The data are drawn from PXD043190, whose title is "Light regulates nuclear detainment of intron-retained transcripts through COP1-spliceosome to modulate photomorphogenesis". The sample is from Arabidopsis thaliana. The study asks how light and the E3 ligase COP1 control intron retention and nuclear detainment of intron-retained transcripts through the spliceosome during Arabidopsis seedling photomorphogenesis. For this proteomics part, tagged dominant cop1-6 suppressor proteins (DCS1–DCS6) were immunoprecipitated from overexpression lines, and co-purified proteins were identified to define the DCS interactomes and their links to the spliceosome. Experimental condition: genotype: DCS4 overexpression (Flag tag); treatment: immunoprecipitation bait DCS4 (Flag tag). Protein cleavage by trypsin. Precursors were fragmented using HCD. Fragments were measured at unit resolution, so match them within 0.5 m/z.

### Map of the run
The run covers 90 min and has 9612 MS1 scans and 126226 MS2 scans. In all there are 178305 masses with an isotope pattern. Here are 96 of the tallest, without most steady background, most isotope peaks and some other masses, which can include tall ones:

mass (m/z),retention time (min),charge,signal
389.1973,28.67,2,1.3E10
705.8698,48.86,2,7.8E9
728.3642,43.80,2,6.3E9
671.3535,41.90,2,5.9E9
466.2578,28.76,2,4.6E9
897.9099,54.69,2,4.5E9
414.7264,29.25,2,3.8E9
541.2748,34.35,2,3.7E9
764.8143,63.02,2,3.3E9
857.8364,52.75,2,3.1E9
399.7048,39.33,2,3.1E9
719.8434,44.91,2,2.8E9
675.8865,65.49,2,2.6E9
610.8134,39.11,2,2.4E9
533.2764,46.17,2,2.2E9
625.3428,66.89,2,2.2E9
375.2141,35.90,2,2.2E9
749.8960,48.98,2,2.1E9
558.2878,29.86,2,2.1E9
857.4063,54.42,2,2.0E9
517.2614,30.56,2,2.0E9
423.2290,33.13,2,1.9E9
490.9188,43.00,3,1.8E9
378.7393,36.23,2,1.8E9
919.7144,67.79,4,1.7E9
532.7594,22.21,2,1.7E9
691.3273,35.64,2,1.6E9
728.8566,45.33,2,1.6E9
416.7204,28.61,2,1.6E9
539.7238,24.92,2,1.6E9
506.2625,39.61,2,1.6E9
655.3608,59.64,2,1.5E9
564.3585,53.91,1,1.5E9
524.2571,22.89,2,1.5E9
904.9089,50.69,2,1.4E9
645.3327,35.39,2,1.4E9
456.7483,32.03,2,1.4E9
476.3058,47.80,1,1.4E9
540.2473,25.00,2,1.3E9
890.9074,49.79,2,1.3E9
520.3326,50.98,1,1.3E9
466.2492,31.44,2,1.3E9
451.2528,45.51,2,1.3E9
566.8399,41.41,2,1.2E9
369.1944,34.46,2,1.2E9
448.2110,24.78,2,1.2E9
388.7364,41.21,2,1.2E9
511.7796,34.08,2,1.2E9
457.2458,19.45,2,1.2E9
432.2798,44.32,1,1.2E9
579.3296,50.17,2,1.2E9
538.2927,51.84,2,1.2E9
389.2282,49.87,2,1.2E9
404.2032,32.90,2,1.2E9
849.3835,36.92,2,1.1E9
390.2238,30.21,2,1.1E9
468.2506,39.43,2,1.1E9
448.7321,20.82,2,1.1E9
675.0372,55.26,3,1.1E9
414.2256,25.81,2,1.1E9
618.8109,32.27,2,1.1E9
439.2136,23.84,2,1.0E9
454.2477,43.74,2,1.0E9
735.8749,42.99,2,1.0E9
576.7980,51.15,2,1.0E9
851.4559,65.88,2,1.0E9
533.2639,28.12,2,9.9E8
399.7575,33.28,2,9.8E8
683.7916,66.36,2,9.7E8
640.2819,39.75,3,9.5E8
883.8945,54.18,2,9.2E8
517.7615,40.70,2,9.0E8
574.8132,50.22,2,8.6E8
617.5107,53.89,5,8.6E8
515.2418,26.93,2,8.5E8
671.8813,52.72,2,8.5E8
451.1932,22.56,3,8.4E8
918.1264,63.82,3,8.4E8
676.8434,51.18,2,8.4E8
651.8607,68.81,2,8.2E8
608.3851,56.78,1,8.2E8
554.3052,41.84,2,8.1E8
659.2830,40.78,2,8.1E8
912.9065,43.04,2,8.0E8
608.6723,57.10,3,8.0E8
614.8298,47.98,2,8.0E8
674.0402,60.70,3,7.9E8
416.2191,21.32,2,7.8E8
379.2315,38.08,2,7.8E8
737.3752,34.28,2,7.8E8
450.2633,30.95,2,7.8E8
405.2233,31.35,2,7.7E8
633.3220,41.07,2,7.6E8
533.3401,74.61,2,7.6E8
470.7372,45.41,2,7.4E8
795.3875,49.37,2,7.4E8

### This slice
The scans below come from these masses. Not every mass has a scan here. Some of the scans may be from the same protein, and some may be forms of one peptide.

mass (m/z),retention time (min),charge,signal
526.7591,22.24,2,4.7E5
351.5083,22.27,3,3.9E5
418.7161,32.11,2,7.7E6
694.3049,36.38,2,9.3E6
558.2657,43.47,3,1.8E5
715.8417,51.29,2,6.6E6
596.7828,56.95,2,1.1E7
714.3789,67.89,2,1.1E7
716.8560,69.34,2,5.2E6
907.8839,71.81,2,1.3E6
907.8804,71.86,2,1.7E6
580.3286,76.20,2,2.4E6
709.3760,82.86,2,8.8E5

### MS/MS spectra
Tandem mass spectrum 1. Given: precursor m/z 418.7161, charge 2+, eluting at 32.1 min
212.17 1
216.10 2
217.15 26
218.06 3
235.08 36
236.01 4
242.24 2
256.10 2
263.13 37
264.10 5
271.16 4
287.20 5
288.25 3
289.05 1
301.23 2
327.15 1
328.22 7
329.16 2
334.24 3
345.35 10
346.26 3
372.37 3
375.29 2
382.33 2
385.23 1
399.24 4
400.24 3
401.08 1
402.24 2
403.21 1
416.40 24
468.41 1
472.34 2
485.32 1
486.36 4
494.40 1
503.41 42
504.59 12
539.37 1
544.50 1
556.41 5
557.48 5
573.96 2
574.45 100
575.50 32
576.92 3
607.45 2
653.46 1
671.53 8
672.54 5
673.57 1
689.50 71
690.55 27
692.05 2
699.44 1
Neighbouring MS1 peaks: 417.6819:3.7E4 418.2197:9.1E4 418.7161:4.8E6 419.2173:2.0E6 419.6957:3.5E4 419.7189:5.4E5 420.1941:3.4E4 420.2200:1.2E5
ID: FDASAGIR
Reliability: 0.99
Assigned peaks: y3 at 345.35; y4 at 416.40; y5 at 503.41; y6 at 574.45; y7 at 689.50; b2 at 263.13; b3 at 334.24; y3-NH3 at 328.22; y5-NH3 at 486.36; y6-H2O at 556.41; y6-NH3 at 557.48; y7-H2O at 671.53; a2 at 235.08; y5 13C at 504.59; y6 13C at 575.50; y7 13C at 690.55

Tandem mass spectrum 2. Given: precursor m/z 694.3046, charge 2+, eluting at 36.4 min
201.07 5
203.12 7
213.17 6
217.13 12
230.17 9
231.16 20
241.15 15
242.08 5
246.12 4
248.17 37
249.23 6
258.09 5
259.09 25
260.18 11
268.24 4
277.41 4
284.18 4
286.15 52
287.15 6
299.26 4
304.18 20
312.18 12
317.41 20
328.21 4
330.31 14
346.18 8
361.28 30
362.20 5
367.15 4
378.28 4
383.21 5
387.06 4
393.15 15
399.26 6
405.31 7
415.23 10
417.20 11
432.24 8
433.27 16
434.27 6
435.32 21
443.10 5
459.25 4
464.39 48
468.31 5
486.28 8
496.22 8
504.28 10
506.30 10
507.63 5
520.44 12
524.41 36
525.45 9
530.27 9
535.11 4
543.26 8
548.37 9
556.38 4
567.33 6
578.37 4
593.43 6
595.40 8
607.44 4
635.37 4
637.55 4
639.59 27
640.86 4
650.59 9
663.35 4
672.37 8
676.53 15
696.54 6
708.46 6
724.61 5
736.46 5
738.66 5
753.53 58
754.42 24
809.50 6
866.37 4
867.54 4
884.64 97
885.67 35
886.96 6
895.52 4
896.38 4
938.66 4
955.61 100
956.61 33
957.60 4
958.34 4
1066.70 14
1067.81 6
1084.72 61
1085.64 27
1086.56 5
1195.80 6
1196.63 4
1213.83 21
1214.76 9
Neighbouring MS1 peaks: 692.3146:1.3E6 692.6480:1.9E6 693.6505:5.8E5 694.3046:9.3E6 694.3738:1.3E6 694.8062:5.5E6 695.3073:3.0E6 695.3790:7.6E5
ID: SSEEAMNDYITK
Reliability: 0.99
Assigned peaks: y2 at 248.17; y3 at 361.28; y4 at 524.41; y5 at 639.59; y6 at 753.53; y7 at 884.64; y8 at 955.61; y9 at 1084.72; y10 at 1213.83; b3 at 304.18; b4 at 433.27; b5 at 504.28; b6 at 635.37; y6-NH3 at 736.46; y8-NH3 at 938.66; y9-H2O at 1066.70; y10-H2O at 1195.80; b3-H2O at 286.15; b4-H2O at 415.23; b5-H2O at 486.28; a4 at 405.31; y3 13C at 362.20; b4 13C at 434.27; y4 13C at 525.45; y6 13C at 754.42; y7 13C at 885.67; y8 13C at 956.61; y9-H2O 13C at 1067.81; y9 13C at 1085.64; y10 13C at 1214.76

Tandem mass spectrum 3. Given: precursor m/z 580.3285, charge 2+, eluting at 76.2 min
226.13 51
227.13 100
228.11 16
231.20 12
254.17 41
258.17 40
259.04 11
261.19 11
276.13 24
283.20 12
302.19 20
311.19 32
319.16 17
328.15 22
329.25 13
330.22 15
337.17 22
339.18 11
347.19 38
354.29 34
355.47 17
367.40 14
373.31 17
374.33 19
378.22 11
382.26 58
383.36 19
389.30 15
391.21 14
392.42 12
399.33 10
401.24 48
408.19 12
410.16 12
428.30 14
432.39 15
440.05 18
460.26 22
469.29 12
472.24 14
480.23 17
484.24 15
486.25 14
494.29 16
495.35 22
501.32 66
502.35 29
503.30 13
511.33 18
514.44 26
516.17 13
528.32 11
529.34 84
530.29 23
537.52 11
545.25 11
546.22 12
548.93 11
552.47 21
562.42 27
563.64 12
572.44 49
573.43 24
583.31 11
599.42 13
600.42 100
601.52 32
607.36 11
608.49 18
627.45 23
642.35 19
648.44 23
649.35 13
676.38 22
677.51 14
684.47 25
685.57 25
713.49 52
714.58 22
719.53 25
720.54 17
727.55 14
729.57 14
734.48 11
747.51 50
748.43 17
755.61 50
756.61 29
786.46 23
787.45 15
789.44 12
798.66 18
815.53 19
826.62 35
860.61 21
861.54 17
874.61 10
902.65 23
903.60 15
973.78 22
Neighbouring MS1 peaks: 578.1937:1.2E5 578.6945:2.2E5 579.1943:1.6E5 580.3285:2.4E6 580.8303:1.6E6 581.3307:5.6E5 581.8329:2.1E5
ID: LIFPGVGAFAPA
Reliability: 0.70
Next best: none of these, 0.30
Assigned peaks: y3 at 258.17; y9 at 786.46; b2 at 227.13; b3 at 374.33; b5 at 528.32; b6 at 627.45; b7 at 684.47; b8 at 755.61; b9 at 902.65; b8 13C at 756.61; b9 13C at 903.60

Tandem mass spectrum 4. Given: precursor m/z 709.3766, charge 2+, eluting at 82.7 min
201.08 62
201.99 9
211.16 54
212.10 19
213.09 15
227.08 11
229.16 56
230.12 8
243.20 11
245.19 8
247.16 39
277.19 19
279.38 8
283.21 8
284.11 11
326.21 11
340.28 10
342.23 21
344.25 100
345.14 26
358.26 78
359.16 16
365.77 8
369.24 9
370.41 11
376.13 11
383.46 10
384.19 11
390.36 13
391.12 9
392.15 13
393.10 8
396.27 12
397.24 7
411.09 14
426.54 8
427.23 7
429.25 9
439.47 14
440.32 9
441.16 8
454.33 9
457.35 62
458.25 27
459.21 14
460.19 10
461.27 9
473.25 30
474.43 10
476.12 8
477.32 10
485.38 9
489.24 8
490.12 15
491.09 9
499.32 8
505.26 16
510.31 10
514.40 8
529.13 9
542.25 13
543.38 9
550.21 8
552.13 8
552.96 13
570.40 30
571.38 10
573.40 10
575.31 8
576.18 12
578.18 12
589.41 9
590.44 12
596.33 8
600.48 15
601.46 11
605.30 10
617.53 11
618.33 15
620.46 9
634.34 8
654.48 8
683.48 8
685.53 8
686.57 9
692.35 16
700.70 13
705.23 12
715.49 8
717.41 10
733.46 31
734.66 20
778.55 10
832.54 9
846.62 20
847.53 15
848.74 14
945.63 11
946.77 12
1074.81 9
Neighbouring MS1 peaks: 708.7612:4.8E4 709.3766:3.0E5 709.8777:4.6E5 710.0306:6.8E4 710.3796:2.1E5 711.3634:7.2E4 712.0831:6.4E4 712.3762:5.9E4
ID: DIEVLYLVEPID
Reliability: 0.99
Assigned peaks: y2 at 247.16; y3 at 344.25; y4 at 473.25; y6 at 685.53; b2 at 229.16; b3 at 358.26; b4 at 457.35; b5 at 570.40; b6 at 733.46; b7 at 846.62; b8 at 945.63; y3-H2O at 326.21; b2-H2O at 211.16; b3-H2O at 340.28; b6-H2O at 715.49; a2 at 201.08; precursor-H2O^2+ at 700.70; b3 13C at 359.16; y4 13C at 474.43; b5 13C at 571.38

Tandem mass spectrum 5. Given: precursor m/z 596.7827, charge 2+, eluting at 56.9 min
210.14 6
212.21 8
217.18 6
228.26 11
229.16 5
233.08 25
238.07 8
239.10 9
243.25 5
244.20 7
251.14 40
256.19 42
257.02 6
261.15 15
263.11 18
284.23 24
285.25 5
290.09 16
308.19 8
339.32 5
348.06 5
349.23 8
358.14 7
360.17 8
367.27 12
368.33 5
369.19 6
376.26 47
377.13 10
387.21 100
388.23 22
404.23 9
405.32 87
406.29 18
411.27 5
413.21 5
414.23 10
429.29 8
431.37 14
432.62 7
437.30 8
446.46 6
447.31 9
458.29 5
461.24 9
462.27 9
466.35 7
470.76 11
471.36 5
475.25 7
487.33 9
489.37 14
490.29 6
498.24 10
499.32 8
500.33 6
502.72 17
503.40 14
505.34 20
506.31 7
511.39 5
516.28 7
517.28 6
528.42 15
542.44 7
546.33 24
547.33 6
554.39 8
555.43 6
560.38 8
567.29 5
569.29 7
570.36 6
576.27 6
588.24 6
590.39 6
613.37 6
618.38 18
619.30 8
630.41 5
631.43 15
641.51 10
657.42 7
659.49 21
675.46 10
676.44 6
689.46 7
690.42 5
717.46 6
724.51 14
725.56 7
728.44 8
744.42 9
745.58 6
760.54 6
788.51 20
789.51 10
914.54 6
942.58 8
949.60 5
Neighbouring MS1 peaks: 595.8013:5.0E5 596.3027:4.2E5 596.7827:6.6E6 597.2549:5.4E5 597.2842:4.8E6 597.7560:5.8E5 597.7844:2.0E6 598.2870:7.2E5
ID: AVLM(ox)DLEPGTM
Reliability: 0.99
Assigned peaks: y2 at 251.14; y3 at 308.19; y4 at 405.32; b3 at 284.23; b4 at 431.37; b5 at 546.33; b6 at 659.49; b7 at 788.51; b9 at 942.58; y5-H2O at 516.28; y7-H2O at 744.42; b5-H2O at 528.42; b6-H2O at 641.51; a3 at 256.19; a6 at 631.43; a7 at 760.54; y4 13C at 406.29; b5 13C at 547.33; b7 13C at 789.51

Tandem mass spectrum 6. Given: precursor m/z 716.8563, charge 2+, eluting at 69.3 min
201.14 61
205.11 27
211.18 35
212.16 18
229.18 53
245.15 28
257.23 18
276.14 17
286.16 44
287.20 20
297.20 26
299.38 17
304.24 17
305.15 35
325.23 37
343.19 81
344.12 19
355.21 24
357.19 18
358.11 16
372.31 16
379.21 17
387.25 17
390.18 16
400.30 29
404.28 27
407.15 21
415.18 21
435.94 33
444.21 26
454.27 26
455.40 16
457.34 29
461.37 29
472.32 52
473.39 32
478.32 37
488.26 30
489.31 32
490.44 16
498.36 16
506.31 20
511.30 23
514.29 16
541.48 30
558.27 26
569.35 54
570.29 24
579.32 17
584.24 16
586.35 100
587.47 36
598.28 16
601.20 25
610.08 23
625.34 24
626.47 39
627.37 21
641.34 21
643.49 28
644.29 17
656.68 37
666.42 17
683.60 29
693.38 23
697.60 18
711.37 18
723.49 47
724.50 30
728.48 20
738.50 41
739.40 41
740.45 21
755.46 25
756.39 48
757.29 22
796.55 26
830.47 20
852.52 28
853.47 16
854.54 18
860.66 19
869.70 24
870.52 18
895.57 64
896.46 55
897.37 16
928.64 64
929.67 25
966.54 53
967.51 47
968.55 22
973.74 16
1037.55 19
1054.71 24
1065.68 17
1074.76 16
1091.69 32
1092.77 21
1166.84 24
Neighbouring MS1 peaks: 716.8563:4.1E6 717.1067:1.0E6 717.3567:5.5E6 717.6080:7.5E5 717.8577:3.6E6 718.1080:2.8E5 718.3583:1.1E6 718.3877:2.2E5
ID: DLGADNGLIGQFGVG
Reliability: 0.99
Assigned peaks: y4 at 379.21; b2 at 229.18; b3 at 286.16; b4 at 357.19; b5 at 472.32; b6 at 586.35; b8 at 756.39; y5-H2O at 489.31; y9-NH3 at 830.47; b2-H2O at 211.18; b5-H2O at 454.27; b6-NH3 at 569.35; b7-H2O at 625.34; b8-NH3 at 739.40; b11-NH3 at 1037.55; a2 at 201.14; a5 at 444.21; a6 at 558.27; b6-NH3 13C at 570.29; b6 13C at 587.47; b8-NH3 13C at 740.45; b8 13C at 757.29

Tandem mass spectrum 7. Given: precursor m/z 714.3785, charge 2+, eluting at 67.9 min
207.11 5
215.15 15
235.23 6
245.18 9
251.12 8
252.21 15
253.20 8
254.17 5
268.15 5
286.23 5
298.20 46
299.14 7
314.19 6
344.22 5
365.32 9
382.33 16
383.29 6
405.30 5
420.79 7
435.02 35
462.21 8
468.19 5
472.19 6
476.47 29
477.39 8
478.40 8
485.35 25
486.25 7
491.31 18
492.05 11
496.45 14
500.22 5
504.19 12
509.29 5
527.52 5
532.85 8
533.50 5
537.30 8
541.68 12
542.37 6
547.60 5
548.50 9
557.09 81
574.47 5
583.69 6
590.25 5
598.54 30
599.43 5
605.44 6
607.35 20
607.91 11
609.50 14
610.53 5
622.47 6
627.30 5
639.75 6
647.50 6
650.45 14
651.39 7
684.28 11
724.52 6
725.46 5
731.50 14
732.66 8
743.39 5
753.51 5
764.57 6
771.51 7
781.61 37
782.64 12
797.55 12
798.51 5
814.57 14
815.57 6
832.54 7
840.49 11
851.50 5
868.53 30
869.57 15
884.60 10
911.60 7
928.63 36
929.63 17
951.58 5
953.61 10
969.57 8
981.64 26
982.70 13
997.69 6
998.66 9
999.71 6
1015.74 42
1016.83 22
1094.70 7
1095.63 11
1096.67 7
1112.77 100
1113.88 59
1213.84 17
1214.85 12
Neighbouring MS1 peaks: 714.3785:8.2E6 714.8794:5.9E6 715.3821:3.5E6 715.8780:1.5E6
ID: LTTPSFGDLNHLI
Reliability: 0.99
Assigned peaks: y2 at 245.18; y3 at 382.33; y4 at 496.45; y5 at 609.50; y6 at 724.52; y7 at 781.61; y8 at 928.63; y9 at 1015.74; y10 at 1112.77; y10^2+ at 557.09; y11 at 1213.84; b2 at 215.15; b6 at 647.50; y4-H2O at 478.40; y7-NH3 at 764.57; y8-NH3 at 911.60; y9-H2O at 997.69; y9-NH3 at 998.66; y10-H2O at 1094.70; y10-NH3 at 1095.63; b3-H2O at 298.20; y3 13C at 383.29; y5 13C at 610.53; y7 13C at 782.64; y8 13C at 929.63; y9-NH3 13C at 999.71; y9 13C at 1016.83; y10-NH3 13C at 1096.67; y10 13C at 1113.88; y11 13C at 1214.85

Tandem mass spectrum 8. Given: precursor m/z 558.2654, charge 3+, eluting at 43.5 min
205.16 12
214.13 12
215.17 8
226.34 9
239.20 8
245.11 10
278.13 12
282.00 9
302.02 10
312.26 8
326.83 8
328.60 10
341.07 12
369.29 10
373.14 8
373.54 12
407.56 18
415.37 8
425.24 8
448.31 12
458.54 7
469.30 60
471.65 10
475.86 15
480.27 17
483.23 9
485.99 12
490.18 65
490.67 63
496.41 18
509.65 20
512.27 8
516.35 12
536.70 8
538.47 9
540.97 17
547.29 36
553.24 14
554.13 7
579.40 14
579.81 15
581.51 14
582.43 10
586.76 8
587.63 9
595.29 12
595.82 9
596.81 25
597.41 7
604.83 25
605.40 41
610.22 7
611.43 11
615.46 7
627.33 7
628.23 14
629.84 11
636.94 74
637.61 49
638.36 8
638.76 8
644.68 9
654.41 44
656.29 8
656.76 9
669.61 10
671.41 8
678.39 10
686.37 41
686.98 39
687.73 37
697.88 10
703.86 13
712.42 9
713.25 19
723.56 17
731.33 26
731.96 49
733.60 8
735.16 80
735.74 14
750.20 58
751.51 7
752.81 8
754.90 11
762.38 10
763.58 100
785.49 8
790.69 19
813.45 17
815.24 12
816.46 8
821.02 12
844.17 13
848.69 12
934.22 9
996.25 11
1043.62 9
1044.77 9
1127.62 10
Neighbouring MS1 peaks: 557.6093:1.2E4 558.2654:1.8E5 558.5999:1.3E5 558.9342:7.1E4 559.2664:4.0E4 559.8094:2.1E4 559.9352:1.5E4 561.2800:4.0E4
ID: FGPVDTSRPGM(ox)FSMK
Reliability: 0.98
Assigned peaks: y2 at 278.13; y4 at 512.27; y7 at 813.45; y10^2+ at 579.40; y11^2+ at 636.94; y12^2+ at 686.37; y13^2+ at 735.16; y13^3+ at 490.67; y14^2+ at 763.58; b2 at 205.16; b3 at 302.02; b5 at 516.35; b11^2+ at 581.51; a4 at 373.14

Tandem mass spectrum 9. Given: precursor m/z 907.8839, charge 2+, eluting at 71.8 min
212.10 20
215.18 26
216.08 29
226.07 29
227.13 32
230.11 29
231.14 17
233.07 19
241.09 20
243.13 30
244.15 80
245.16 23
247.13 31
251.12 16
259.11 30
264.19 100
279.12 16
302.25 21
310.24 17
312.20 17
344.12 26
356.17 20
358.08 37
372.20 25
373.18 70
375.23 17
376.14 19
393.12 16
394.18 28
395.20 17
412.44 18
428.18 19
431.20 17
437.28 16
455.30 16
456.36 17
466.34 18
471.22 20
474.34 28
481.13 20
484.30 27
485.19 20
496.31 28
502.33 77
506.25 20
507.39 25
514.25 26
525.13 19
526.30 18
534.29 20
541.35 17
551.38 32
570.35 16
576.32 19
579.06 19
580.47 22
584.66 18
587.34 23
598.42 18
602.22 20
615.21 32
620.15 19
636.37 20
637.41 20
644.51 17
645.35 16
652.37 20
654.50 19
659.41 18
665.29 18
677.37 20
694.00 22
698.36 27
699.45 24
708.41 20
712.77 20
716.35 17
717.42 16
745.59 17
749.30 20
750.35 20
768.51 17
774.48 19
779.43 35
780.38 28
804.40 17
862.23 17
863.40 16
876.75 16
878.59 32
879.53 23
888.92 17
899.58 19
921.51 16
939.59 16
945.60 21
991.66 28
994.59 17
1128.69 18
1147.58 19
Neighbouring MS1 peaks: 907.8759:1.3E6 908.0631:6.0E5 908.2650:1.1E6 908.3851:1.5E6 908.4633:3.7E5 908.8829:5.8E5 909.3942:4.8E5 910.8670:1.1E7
ID: NEEELTSLDDYIENM
Reliability: 0.99
Assigned peaks: y2 at 264.19; y3 at 393.12; y4 at 506.25; b2 at 244.15; b3 at 373.18; b4 at 502.33; b5 at 615.21; b6 at 716.35; y2-NH3 at 247.13; y3-NH3 at 376.14; b2-H2O at 226.07; b2-NH3 at 227.13; b3-NH3 at 356.17; b4-H2O at 484.30; b6-H2O at 698.36; a2 at 216.08; a5 at 587.34

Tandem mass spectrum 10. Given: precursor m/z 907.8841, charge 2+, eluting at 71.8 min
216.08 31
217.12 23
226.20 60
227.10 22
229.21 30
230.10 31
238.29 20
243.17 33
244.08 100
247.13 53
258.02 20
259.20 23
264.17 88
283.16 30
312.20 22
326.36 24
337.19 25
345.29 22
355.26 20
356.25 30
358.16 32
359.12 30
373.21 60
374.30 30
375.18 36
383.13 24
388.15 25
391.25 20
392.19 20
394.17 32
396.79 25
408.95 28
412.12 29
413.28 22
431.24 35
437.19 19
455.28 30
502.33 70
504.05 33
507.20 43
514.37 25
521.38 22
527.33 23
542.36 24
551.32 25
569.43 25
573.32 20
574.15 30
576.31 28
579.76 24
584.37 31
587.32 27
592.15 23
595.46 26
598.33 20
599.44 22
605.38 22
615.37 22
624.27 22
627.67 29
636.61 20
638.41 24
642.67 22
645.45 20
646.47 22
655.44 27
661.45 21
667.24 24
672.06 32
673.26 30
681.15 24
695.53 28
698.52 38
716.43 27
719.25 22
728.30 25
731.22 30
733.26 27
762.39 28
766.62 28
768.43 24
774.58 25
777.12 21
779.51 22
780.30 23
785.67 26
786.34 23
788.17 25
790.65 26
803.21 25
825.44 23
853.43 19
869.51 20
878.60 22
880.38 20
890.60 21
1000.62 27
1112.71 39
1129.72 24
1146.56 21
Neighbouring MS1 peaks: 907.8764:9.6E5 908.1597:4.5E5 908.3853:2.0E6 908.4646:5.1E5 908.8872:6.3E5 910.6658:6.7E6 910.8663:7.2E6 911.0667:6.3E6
Same precursor as scan 9 and at about the same time. Recurring here: scan 9's b2, b3, b4, b5, b6 and y2.
ID: NEEELTSLDDYIENM
Reliability: 0.99
Assigned peaks: y2 at 264.17; b2 at 244.08; b3 at 373.21; b4 at 502.33; b5 at 615.37; b6 at 716.43; b10 at 1146.56; b2-H2O at 226.20; b3-H2O at 355.26; b3-NH3 at 356.25; b5-NH3 at 598.33; b7-NH3 at 786.34; a2 at 216.08; a3 at 345.29; a5 at 587.32

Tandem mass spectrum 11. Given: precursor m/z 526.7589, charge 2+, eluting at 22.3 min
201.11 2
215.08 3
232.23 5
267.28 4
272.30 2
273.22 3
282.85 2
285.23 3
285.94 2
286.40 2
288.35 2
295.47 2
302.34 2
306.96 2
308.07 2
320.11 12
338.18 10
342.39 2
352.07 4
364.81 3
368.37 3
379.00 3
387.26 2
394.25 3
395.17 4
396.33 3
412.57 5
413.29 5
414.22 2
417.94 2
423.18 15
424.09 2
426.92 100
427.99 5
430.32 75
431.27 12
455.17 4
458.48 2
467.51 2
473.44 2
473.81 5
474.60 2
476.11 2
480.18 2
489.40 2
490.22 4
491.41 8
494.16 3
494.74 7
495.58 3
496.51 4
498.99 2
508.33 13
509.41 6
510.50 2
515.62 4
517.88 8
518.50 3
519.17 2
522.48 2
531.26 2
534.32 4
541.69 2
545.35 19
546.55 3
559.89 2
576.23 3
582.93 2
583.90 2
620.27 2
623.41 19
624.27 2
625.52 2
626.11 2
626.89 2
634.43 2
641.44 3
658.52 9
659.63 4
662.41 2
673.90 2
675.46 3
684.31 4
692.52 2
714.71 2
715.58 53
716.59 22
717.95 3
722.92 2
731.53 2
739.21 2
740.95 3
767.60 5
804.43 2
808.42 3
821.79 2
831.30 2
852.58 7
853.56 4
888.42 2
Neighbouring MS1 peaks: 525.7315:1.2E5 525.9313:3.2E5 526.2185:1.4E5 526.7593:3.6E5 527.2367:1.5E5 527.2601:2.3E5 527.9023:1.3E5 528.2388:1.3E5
ID: AEHGIDPTGR
Reliability: 0.99
Assigned peaks: y2 at 232.23; y4 at 430.32; y5 at 545.35; y6 at 658.52; y7 at 715.58; y8 at 852.58; y8^2+ at 426.92; b3 at 338.18; b4 at 395.17; b5 at 508.33; b6 at 623.41; y4-NH3 at 413.29; y6-NH3 at 641.44; b3-H2O at 320.11; b5-H2O at 490.22; y4-NH3 13C at 414.22; y4 13C at 431.27; b6 13C at 624.27; y6 13C at 659.63; y7 13C at 716.59; y8 13C at 853.56

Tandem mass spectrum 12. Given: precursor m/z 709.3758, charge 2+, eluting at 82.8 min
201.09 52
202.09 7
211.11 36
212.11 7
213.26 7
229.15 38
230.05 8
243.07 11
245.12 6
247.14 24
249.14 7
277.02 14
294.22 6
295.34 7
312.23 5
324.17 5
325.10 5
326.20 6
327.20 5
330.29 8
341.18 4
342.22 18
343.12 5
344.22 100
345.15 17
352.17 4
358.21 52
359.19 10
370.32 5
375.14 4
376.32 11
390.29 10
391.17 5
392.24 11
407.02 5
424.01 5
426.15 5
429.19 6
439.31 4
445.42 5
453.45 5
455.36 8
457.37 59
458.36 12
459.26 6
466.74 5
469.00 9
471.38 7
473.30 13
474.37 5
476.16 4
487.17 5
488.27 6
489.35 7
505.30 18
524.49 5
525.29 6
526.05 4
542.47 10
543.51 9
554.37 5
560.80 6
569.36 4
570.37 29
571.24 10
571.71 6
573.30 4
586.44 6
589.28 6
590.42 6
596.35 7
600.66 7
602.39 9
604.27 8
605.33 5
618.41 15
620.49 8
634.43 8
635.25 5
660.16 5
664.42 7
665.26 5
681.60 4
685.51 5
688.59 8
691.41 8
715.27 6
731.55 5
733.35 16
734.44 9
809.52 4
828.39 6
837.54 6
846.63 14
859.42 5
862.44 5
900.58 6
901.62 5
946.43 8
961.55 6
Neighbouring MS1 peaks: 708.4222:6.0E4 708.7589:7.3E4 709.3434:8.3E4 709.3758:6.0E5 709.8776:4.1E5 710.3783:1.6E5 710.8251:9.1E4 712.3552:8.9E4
The same precursor as scan 4 and at about the same time. The peaks in common include scan 4's b4, b5, b6, b7, y2, y3, y4 and y6.
ID: DIEVLYLVEPID
Reliability: 0.99
Assigned peaks: y2 at 247.14; y3 at 344.22; y4 at 473.30; y6 at 685.51; y8 at 961.55; b2 at 229.15; b3 at 358.21; b4 at 457.37; b5 at 570.37; b6 at 733.35; b7 at 846.63; y3-H2O at 326.20; y4-H2O at 455.36; y5-H2O at 554.37; b2-H2O at 211.11; b4-H2O at 439.31; a2 at 201.09; a3 at 330.29; b3 13C at 359.19; b4 13C at 458.36; y4 13C at 474.37; b5 13C at 571.24; b6 13C at 734.44

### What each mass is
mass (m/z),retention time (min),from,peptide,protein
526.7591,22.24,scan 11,AEHGIDPTGR,TUBB3
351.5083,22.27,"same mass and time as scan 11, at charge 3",AEHGIDPTGR,TUBB3
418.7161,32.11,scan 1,FDASAGIR,HISN4
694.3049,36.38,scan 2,SSEEAMNDYITK,ACBP6
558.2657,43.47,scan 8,FGPVDTSRPGM(ox)FSMK,ACBP6
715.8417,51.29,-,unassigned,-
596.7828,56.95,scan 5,AVLM(ox)DLEPGTM,TUBB3 (or a close relative)
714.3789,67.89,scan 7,LTTPSFGDLNHLI,TUBB3 (or a close relative)
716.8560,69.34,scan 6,DLGADNGLIGQFGVG,HSP90-5
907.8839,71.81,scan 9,NEEELTSLDDYIENM,HSP90-5
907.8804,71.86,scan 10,NEEELTSLDDYIENM,HSP90-5
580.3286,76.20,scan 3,LIFPGVGAFAPA (uncertain),"HISN4, if the peptide is right"
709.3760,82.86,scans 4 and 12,DIEVLYLVEPID,HSP90-5

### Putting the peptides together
- Scans 2 and 8: 2 peptides of Acyl-CoA-binding domain-containing protein 6 (ACBP6, P57752). These scans cover residues 38-52 and 67-78 of its 92 residues.
- Scans 4, 6, 9, 10 and 12: 3 peptides of Heat shock protein 90-5, chloroplastic (HSP90-5, Q9SIF2). These scans cover residues 186-200, 513-527 and 558-569 of its 780 residues.
- Scans 5, 7 and 11: 3 peptides of Tubulin beta-3 chain (TUBB3, Q9ASR0). These scans cover residues 26-35, 63-73 and 217-229 of its 450 residues. 2 of the peptides could also come from a close relative.